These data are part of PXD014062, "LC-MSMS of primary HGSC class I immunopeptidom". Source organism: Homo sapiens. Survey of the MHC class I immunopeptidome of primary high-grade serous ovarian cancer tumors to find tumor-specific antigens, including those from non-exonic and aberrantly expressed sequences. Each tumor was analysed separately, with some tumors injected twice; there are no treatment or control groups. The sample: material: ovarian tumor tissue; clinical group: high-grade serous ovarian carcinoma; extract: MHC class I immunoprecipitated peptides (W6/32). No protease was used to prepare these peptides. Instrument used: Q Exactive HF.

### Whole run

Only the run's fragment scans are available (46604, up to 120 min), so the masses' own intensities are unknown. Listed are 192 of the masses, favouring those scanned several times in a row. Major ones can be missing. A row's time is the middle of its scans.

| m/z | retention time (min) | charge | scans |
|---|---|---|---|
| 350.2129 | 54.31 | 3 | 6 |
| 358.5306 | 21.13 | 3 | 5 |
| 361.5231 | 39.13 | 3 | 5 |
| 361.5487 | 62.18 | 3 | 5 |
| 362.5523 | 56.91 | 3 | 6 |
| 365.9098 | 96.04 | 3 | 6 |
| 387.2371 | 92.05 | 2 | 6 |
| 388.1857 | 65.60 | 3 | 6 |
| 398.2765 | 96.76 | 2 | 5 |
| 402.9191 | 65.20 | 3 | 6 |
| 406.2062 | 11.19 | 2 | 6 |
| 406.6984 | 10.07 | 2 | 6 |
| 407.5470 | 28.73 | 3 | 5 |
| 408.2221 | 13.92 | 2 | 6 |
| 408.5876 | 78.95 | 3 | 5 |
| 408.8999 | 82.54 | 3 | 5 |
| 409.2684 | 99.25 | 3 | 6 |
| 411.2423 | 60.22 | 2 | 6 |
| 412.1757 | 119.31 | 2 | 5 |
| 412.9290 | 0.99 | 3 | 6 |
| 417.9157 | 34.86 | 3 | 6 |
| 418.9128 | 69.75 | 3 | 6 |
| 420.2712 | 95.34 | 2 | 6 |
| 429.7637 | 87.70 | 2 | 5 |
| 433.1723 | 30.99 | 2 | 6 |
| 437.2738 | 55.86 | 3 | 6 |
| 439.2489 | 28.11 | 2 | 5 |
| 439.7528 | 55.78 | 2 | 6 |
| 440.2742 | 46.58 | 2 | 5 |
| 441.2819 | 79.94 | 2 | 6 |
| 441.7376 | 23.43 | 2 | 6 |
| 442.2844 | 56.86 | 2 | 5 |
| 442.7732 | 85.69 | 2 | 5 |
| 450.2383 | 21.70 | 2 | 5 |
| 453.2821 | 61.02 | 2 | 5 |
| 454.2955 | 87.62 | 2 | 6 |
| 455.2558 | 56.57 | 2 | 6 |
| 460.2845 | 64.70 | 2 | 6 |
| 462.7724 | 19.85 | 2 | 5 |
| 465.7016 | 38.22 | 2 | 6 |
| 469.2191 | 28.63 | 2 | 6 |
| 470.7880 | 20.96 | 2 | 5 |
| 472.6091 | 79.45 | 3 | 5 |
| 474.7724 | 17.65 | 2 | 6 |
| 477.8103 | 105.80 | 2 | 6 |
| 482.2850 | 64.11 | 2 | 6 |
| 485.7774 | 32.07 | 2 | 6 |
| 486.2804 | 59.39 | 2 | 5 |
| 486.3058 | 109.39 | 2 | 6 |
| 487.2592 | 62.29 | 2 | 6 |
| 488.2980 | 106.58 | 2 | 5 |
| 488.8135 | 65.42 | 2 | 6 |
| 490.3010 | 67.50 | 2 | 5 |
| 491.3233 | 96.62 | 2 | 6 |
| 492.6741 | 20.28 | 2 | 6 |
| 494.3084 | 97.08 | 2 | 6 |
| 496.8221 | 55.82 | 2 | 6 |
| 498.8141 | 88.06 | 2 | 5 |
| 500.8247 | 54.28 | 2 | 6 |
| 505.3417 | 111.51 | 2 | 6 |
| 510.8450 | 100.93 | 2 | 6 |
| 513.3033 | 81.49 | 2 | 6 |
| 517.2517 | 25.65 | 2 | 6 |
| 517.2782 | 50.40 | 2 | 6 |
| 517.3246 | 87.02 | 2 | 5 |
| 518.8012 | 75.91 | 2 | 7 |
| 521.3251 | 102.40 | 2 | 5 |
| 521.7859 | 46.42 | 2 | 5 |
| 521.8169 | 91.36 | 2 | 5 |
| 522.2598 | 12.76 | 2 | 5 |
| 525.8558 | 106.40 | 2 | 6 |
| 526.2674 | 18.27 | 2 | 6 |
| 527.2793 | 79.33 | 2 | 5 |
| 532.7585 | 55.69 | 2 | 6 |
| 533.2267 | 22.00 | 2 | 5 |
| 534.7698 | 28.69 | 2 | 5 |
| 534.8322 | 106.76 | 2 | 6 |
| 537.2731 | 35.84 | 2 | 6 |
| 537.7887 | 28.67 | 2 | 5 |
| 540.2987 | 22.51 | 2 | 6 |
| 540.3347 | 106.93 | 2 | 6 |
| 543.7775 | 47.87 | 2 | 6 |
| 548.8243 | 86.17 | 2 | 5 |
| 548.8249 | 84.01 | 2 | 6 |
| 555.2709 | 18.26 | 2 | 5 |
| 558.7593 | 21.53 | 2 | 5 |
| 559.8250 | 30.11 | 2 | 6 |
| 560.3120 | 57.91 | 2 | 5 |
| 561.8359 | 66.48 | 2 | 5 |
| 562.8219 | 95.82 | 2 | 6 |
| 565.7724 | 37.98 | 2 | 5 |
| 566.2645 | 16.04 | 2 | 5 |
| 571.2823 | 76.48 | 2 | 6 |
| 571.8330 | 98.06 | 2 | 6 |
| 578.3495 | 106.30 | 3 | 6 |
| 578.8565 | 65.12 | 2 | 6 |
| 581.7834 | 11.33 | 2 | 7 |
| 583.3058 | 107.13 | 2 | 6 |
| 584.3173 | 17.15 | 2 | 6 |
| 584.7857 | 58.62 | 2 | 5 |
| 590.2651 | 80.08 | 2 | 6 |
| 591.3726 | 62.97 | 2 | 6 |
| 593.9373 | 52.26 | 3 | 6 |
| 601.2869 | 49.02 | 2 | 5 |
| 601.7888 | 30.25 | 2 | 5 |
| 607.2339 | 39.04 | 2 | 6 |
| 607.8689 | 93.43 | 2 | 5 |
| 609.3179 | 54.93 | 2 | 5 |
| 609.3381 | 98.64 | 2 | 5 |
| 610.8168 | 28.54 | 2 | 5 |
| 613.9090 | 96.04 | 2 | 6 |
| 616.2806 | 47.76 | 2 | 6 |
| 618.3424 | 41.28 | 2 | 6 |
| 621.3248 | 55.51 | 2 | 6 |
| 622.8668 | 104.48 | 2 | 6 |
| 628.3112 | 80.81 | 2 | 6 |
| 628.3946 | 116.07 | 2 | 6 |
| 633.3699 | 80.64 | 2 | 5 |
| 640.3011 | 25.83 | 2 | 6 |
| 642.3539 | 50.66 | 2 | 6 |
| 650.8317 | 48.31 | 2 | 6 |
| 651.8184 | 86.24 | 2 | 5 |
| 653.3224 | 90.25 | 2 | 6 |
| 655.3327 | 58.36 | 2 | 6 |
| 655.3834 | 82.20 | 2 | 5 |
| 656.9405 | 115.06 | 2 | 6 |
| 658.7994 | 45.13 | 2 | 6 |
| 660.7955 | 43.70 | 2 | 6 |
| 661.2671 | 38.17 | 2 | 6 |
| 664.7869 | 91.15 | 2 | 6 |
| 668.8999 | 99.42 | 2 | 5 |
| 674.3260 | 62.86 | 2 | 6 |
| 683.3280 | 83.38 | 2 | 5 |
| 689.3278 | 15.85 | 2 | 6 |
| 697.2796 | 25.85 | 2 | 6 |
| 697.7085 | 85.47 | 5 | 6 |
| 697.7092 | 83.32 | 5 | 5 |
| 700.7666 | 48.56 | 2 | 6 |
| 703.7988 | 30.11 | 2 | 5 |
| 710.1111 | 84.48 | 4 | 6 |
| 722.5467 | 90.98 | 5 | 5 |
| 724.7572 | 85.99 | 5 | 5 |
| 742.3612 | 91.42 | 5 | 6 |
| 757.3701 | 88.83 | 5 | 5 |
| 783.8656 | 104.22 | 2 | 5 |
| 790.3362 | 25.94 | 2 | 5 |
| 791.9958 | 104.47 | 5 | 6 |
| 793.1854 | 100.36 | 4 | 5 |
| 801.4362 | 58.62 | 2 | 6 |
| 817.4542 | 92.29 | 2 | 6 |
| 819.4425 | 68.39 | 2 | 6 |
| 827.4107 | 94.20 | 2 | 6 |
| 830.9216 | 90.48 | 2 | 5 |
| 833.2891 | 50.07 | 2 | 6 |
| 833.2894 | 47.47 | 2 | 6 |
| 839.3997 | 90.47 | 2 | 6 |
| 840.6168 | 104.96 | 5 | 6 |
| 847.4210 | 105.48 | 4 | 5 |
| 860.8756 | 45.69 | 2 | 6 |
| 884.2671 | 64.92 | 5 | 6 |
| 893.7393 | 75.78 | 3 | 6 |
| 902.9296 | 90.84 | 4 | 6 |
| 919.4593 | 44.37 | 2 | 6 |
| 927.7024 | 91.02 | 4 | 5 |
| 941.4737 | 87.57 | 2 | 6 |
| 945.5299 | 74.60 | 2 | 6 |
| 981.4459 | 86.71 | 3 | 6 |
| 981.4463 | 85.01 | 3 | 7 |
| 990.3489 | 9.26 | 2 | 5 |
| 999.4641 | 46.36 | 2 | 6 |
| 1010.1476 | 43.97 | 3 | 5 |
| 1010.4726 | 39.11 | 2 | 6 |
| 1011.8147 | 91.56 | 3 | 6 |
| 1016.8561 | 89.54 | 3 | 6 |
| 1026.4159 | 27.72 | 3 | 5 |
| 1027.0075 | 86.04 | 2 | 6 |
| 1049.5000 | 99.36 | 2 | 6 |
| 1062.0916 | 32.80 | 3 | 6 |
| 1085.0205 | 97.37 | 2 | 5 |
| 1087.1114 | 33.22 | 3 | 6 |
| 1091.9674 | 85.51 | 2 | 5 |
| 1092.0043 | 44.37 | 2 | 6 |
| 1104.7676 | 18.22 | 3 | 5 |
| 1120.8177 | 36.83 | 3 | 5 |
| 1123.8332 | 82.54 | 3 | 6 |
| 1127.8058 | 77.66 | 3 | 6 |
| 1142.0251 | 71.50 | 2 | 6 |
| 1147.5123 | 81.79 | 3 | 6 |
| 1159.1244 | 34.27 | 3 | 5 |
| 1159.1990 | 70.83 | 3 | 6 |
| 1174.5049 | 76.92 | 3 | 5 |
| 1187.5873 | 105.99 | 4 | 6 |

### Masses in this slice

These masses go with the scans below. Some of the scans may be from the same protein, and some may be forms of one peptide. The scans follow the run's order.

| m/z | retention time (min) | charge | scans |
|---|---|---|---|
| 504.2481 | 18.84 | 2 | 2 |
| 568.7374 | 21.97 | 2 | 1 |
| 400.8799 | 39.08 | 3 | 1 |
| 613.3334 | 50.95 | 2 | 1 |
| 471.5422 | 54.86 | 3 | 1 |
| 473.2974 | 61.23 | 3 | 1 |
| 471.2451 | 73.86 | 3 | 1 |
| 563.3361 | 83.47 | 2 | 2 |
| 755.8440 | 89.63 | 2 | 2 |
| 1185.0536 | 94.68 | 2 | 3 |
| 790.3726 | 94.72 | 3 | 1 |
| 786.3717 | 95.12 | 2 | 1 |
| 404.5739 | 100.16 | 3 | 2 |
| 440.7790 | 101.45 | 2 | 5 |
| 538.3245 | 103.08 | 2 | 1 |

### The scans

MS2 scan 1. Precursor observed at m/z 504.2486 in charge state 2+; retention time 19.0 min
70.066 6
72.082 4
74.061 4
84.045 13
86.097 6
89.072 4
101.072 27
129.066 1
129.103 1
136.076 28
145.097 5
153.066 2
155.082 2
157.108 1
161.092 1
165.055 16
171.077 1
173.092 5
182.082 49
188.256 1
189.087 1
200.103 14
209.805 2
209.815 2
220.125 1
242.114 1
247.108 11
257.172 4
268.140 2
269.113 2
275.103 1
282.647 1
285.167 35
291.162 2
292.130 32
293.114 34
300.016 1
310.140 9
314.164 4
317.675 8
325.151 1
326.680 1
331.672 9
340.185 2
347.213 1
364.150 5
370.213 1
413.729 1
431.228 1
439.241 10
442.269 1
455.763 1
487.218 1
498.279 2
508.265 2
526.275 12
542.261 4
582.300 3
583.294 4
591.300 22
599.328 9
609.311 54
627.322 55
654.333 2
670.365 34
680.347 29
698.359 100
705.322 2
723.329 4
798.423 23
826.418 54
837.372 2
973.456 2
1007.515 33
Best hit: RQPGSTAQY [99%]
Assigned peaks:
- y1, 182.082
- y2, 310.140
- y7, 723.329
- b2, 285.167
- b4, 439.241
- b4(2+), 220.125
- b5, 526.275
- b6, 627.322
- b6(2+), 314.164
- b7, 698.359
- b8, 826.418
- y2-H2O, 292.130
- y2-NH3, 293.114
- y3-NH3, 364.150
- y7-H2O, 705.322
- b2-NH3, 268.140
- b5-H2O, 508.265
- b6-H2O, 609.311
- b7-H2O, 680.347
- a2, 257.172
- a5, 498.279
- a6, 599.328
- a7, 670.365
- a8, 798.423
- internal TA-CO, 145.097
- internal PG, 155.082
- internal ST-CO, 161.092
- internal ST-H2O, 171.077
- internal TA, 173.092
- internal ST, 189.087
- internal AQ, 200.103
- internal PGS, 242.114
- internal PGSTAQ, 542.261
- immonium P, 70.066
- immonium T, 74.061
- immonium Q-NH3, 84.045
- immonium Q, 101.072
- immonium Y, 136.076

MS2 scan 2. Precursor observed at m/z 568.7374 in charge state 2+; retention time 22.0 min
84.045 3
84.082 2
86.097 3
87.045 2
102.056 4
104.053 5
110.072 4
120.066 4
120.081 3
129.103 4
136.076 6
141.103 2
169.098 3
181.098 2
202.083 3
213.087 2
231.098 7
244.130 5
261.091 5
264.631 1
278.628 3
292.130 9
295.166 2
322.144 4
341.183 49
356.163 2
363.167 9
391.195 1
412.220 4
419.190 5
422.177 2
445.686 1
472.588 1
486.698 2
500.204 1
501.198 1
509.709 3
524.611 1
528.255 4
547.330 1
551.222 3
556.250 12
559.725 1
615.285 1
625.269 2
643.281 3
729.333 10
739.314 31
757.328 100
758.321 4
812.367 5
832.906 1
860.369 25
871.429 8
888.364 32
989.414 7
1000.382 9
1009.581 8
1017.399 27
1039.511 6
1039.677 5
Best hit: RMMHSNMET [99%]
Assigned peaks:
- y1, 120.066
- b3, 419.190
- b4, 556.250
- b4(2+), 278.628
- b5, 643.281
- b5(2+), 322.144
- b6, 757.328
- b7, 888.364
- b8, 1017.399
- y1-H2O, 102.056
- y2-H2O, 231.098
- b5-H2O, 625.269
- b6-H2O, 739.314
- b8-NH3, 1000.382
- b8-H2O(2+), 500.204
- a3, 391.195
- a4, 528.255
- a5, 615.285
- a6, 729.333
- a7, 860.369
- a8, 989.414
- internal SN, 202.083
- internal ME, 261.091
- immonium E-H2O, 84.045
- immonium M, 104.053
- immonium H, 110.072

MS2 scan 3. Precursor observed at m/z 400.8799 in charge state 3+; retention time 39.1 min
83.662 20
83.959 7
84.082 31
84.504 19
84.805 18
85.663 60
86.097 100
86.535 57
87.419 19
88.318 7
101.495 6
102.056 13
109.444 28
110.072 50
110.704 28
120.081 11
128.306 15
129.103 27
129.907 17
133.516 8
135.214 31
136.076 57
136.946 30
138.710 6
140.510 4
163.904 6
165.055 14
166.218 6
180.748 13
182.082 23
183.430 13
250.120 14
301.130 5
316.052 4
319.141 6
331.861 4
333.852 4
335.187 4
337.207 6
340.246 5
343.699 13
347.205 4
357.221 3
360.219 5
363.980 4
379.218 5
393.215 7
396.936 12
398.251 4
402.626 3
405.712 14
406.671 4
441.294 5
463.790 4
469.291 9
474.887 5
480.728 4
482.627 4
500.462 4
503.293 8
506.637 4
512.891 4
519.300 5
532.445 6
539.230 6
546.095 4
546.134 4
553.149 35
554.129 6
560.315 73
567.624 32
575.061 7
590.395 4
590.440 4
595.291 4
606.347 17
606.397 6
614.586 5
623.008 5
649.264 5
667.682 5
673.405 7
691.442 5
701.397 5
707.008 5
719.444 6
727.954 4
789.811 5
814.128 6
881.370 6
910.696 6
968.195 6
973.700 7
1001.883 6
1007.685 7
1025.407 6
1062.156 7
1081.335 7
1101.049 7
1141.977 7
Best hit: RQLAHIYHY [99%]
Assigned peaks:
- y1, 182.082
- y2, 319.141
- y4, 595.291
- b3, 398.251
- b4, 469.291
- b5, 606.347
- b6, 719.444
- b6(2+), 360.219
- y2-H2O, 301.130
- a4, 441.294
- a6, 691.442
- immonium L/I, 86.097
- immonium H, 110.072
- immonium Y, 136.076

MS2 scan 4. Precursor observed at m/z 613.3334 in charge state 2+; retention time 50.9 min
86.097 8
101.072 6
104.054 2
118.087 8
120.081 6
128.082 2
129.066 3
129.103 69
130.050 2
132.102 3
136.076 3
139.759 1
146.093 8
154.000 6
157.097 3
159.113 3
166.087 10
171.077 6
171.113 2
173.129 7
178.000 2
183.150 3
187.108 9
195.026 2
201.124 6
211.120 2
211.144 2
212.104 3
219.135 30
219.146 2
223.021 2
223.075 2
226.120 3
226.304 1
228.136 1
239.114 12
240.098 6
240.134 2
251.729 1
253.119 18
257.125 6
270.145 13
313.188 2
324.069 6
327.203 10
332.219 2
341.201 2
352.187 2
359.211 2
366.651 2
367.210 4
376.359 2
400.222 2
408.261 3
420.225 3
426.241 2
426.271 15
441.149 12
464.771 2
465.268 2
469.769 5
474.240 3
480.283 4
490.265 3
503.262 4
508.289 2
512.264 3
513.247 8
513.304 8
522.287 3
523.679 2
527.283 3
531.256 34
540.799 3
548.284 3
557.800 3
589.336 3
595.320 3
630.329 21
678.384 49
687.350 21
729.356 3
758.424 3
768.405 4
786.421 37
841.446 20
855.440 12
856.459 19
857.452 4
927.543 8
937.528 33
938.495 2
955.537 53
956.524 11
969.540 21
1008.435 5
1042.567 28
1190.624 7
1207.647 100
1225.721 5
Best hit: QQKYPTKVSF [99%]
Assigned peaks:
- y1, 166.087
- y2, 253.119
- y3, 352.187
- y4, 480.283
- y6, 678.384
- y7, 841.446
- y8, 969.540
- b2, 257.125
- b4, 548.284
- b2-H2O, 239.114
- b2-NH3, 240.098
- b3-H2O, 367.210
- b4-NH3, 531.256
- b6-NH3, 729.356
- b7-NH3, 857.452
- b8-H2O, 955.537
- b8-NH3, 956.524
- b9-H2O, 1042.567
- a1, 101.072
- internal PTK, 327.203
- internal QKY, 420.225
- internal PTKV, 426.271
- internal KYPT, 490.265
- internal PTKVS, 513.304
- immonium F, 120.081
- immonium Y, 136.076

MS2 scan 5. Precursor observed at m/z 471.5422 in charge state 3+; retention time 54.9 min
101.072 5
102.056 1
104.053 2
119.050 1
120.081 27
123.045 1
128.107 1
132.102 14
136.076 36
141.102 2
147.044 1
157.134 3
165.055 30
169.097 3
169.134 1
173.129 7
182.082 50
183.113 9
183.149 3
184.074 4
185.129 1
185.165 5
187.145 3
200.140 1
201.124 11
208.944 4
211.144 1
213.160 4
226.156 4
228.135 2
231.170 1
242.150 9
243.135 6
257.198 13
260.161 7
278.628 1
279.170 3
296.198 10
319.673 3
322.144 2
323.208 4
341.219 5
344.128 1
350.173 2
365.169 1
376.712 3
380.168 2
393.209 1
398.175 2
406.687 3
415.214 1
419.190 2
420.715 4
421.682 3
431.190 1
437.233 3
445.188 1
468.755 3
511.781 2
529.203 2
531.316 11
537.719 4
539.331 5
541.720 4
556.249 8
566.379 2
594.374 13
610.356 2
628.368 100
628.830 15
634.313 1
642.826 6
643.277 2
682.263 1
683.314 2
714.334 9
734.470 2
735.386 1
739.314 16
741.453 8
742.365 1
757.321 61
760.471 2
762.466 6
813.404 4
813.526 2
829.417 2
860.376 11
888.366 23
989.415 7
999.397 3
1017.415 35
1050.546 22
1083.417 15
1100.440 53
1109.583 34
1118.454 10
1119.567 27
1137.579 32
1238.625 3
Compared with scan 2, the neutral mass is about 276.14 Da heavier. Shared peaks include that scan's b3, b4, b4(2+), b5, b5(2+), b6, b7 and b8.
Best hit: RMMHSNMETLY [99%]
Assigned peaks:
- y1, 182.082
- b3, 419.190
- b4, 556.249
- b4(2+), 278.628
- b5, 643.277
- b5(2+), 322.144
- b6, 757.321
- b7, 888.366
- b8, 1017.415
- b9, 1118.454
- b6-H2O, 739.314
- b8-H2O, 999.397
- b9-H2O, 1100.440
- a7, 860.376
- a8, 989.415
- immonium E, 102.056
- immonium M, 104.053
- immonium Y, 136.076

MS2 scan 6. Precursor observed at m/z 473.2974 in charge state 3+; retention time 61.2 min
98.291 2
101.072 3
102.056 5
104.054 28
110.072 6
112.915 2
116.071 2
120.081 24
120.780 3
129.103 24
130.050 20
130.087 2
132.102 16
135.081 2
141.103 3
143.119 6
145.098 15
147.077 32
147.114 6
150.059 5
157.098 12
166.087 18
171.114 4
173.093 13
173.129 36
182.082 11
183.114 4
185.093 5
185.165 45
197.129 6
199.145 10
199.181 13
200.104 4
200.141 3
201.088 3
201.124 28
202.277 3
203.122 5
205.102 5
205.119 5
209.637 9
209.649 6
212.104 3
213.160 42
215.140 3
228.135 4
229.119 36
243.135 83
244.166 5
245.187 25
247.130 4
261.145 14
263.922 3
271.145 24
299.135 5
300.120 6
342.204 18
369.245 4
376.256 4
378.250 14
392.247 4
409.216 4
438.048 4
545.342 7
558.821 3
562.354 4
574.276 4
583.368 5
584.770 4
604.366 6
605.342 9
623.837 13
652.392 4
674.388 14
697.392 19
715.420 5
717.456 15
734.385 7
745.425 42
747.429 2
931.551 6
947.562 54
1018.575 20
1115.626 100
Best hit: no reliable match

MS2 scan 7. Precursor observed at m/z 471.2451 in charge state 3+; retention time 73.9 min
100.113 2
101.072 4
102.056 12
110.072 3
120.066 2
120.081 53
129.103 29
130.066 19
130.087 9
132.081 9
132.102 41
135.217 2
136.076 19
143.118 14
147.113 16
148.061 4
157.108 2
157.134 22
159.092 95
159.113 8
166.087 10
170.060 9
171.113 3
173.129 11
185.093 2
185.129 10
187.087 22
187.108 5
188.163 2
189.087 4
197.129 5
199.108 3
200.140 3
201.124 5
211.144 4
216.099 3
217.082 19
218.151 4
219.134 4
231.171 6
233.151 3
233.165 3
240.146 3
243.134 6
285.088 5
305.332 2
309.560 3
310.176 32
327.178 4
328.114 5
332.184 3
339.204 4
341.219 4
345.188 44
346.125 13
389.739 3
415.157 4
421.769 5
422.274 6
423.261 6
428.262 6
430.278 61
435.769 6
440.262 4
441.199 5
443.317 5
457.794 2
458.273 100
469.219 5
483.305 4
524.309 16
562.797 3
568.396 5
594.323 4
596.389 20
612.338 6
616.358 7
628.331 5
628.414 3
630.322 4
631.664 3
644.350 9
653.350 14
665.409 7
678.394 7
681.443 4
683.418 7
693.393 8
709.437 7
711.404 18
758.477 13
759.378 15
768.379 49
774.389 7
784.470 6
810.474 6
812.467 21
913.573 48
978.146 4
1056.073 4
Best hit: RTSIWDETLYK [99%]
Assigned peaks:
- y1, 147.113
- y2, 310.176
- y3, 423.261
- y4, 524.309
- y5, 653.350
- y5(2+), 327.178
- y6, 768.379
- b3, 345.188
- b4, 458.273
- b5, 644.350
- b6, 759.378
- y1-H2O, 129.103
- y1-NH3, 130.087
- y7-NH3(2+), 469.219
- b2-H2O, 240.146
- b4-H2O, 440.262
- a4, 430.278
- a5, 616.358
- internal DET-H2O, 328.114
- internal DET, 346.125
- immonium E, 102.056
- immonium Y, 136.076
- immonium W, 159.092

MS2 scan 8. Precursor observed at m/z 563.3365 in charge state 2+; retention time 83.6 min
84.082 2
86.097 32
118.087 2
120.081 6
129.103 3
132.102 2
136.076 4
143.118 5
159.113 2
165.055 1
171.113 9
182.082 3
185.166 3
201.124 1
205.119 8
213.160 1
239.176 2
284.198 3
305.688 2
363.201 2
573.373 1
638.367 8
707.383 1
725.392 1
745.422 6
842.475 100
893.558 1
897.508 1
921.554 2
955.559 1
Best hit: GLLPGDRLVSV [99%]
Assigned peaks:
- y1, 118.087
- y2, 205.119
- y5, 573.373
- y7, 745.422
- y8, 842.475
- y9, 955.559
- b2, 171.113
- b3, 284.198
- b9, 921.554
- a2, 143.118
- a9, 893.558
- internal LV-CO, 185.166
- internal LV, 213.160
- internal PGDRLV, 638.367
- immonium L/I, 86.097

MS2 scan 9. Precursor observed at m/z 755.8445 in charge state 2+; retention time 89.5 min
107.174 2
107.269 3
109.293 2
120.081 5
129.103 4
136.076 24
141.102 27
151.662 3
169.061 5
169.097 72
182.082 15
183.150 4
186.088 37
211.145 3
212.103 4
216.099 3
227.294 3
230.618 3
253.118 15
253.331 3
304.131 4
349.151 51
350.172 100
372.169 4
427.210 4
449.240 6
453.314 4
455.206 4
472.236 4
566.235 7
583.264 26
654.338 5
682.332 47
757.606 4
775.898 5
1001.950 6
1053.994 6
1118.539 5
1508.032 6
Best hit: GQYMPNGWQVPAY [99%]
Assigned peaks:
- y1, 182.082
- y2, 253.118
- y3, 350.172
- y4, 449.240
- b2, 186.088
- b3, 349.151
- b2-NH3, 169.061
- internal PA-CO, 141.102
- internal PA, 169.097
- internal PN, 212.103
- internal GWQ, 372.169
- internal PNGW, 455.206
- internal PNGWQ, 583.264
- internal PNGWQV, 682.332
- immonium Y, 136.076

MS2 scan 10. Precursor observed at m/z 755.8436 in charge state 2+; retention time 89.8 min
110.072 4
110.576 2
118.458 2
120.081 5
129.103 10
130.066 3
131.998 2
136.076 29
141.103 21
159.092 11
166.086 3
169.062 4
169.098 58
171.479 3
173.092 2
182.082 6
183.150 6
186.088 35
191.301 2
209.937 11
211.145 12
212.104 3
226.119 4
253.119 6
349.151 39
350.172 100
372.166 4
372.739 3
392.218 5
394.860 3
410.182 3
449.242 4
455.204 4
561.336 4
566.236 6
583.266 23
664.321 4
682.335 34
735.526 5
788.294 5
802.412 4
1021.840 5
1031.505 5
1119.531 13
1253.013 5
The same precursor as scan 9 and at about the same time. Recurring here: scan 9's b2, b3, y1, y2, y3 and y4.
Best hit: GQYMPNGWQVPAY [99%]
Assigned peaks:
- y1, 182.082
- y2, 253.119
- y3, 350.172
- y4, 449.242
- y9, 1031.505
- b2, 186.088
- b3, 349.151
- b2-NH3, 169.062
- internal PA-CO, 141.103
- internal PA, 169.098
- internal PN, 212.104
- internal GWQ, 372.166
- internal PNGW, 455.204
- internal PNGWQ, 583.266
- internal PNGWQV, 682.335
- immonium Y, 136.076
- immonium W, 159.092

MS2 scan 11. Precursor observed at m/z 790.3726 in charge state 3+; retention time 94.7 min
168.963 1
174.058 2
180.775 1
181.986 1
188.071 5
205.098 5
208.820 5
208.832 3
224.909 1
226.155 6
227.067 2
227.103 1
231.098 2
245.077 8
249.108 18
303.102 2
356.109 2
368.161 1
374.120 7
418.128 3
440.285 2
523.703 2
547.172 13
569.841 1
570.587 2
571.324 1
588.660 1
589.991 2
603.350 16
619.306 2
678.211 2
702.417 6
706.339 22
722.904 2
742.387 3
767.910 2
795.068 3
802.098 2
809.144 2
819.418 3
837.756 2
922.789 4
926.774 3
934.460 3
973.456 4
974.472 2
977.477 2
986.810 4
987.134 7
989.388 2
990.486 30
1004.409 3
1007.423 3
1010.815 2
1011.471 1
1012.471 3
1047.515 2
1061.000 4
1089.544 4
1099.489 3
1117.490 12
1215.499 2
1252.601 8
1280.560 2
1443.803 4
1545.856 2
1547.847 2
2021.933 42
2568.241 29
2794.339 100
Best hit: [+42.0106]-MEDEMPKTLYVGNLSRDVTE [99%]
Assigned peaks:
- y2, 249.108
- y5, 619.306
- y6, 706.339
- y7, 819.418
- y9, 990.486
- y10, 1089.544
- b1, 174.058
- b2, 303.102
- b3, 418.128
- b4, 547.172
- b5, 678.211
- b8, 1004.409
- b9, 1117.490
- b10, 1280.560
- b17, 2021.933
- b17(2+), 1011.471
- b18(2+), 1061.000
- y2-H2O, 231.098
- y9-NH3, 973.456
- b9-H2O, 1099.489
- internal EDE-H2O, 356.109
- internal EDE, 374.120
- internal PKTL, 440.285
- internal PKTLY, 603.350
- internal PKTLYV, 702.417

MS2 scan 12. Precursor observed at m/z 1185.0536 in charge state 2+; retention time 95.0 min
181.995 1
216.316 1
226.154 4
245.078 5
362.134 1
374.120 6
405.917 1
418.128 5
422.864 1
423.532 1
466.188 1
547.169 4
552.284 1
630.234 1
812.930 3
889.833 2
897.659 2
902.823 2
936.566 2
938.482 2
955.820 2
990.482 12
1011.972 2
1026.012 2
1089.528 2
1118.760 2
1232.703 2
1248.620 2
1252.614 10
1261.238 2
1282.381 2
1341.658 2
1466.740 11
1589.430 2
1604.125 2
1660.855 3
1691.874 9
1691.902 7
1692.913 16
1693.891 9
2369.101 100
Same neutral mass as scan 11, at another charge and at about the same time. Shared peaks include that scan's b3, b4 and y9.
Best hit: [+42.0106]-MEDEMPKTLYVGNLSRDVTE [90%]
Assigned peaks:
- y9, 990.482
- y11, 1252.614
- y13, 1466.740
- y15, 1691.902
- b3, 418.128
- b4, 547.169
- y19-H2O(2+), 1089.528
- precursor, 2369.101
- internal EDE, 374.120

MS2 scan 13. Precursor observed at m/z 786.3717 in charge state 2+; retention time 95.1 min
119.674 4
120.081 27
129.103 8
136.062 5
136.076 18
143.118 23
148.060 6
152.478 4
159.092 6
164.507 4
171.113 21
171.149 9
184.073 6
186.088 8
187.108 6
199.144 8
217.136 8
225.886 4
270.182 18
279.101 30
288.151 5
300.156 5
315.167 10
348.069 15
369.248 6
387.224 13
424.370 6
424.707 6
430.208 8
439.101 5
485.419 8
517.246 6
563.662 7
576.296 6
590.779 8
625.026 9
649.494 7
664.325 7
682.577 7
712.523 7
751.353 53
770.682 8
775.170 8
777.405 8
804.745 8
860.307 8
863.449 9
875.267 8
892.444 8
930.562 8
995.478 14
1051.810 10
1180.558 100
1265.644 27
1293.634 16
Best hit: MRQTFSPFGQIME [99%]
Assigned peaks:
- y1, 148.060
- y2, 279.101
- b2, 288.151
- b4, 517.246
- b5, 664.325
- b6, 751.353
- b7(2+), 424.707
- b8, 995.478
- b10, 1180.558
- b10(2+), 590.779
- b11, 1293.634
- a11, 1265.644
- internal GQ, 186.088
- internal PFGQ, 430.208
- immonium F, 120.081

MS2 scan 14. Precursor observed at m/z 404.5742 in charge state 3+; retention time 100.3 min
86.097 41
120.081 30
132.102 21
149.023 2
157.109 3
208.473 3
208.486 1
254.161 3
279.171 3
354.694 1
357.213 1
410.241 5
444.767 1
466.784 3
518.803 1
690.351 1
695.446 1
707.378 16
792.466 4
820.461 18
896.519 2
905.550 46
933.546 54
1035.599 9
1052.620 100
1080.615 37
Best hit: RPCPPRLLFL [90%]; or YPVYLAILFL [5%]
More than one peptide fits the precursor and some of the fragments.
Assigned peaks, taking the likeliest candidate:
- y1, 132.102
- y2, 279.171
- b2, 254.161
- b6, 707.378
- b7, 820.461
- b8, 933.546
- b9, 1080.615
- b6-NH3, 690.351
- a7, 792.466
- a8, 905.550
- a9, 1052.620
- immonium L/I, 86.097
- immonium F, 120.081

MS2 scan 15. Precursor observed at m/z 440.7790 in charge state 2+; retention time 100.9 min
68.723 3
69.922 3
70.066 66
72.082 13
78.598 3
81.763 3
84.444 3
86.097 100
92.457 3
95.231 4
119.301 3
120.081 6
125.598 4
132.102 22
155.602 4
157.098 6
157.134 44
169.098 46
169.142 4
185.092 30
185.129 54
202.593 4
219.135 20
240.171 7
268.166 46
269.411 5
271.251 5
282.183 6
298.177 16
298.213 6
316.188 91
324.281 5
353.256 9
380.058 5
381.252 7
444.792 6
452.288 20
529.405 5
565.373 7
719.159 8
Best hit: ALPVALPTV [98%]
Assigned peaks:
- y2, 219.135
- y3, 316.188
- b2, 185.129
- b3, 282.183
- b4, 381.252
- b5, 452.288
- b6, 565.373
- y3-H2O, 298.177
- a2, 157.134
- a4, 353.256
- internal PVA, 268.166
- immonium P, 70.066
- immonium V, 72.082
- immonium L/I, 86.097

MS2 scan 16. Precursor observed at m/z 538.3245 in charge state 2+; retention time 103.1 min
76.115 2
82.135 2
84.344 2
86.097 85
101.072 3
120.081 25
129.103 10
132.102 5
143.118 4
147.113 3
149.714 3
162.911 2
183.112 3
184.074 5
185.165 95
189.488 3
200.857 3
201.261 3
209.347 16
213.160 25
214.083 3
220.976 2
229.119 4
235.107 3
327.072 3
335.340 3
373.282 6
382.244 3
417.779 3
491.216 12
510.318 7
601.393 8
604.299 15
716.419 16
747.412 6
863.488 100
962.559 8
Best hit: LVFDVELLK [99%]
Assigned peaks:
- y1, 147.113
- y3, 373.282
- y5, 601.393
- y6, 716.419
- y7, 863.488
- y8, 962.559
- b2, 213.160
- y1-H2O, 129.103
- a2, 185.165
- internal VE, 229.119
- internal FDVE, 491.216
- immonium L/I, 86.097
- immonium F, 120.081

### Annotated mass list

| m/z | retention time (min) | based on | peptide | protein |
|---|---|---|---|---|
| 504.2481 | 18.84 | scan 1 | RQPGSTAQY | GAK |
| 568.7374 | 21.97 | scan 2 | RMMHSNMET | DIAPH1 |
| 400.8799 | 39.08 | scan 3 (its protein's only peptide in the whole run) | RQLAHIYHY | SMCHD1 (rests on one peptide) |
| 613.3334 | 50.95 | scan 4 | QQKYPTKVSF | PATJ |
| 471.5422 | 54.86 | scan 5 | RMMHSNMETLY | DIAPH1 |
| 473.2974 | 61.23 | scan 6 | no label | - |
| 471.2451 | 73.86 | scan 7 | RTSIWDETLYK | RRAGA (or a close relative) |
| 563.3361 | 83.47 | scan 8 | GLLPGDRLVSV | PATJ |
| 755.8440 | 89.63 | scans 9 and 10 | GQYMPNGWQVPAY | TIA1 |
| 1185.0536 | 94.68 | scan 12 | [+42.0106]-MEDEMPKTLYVGNLSRDVTE | TIA1 |
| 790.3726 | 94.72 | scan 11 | [+42.0106]-MEDEMPKTLYVGNLSRDVTE | TIA1 |
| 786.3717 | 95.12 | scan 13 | MRQTFSPFGQIME | TIA1 (or a close relative) |
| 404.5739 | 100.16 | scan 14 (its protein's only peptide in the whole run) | RPCPPRLLFL | SMG8 (rests on one peptide) |
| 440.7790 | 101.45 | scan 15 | ALPVALPTV | PATJ |
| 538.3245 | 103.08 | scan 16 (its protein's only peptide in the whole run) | LVFDVELLK | FKBP1A (or a close relative) (rests on one peptide) |

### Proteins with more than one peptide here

- Scans 2 and 5: 2 peptides of Protein diaphanous homolog 1 (DIAPH1, O60610). These scans cover residues 1105-1115 of its 1272 residues.
- Scans 4, 8 and 15: 3 peptides of InaD-like protein (PATJ, Q8NI35). These scans cover residues 341-349, 730-740 and 1382-1391 of its 1801 residues.
- Scans 9, 10, 11, 12 and 13: 3 peptides of Cytotoxic granule associated RNA binding protein TIA1 (TIA1, P31483). These scans cover residues 1-20, 230-242 and 320-332 of its 386 residues. 1 of the peptides could also come from a close relative.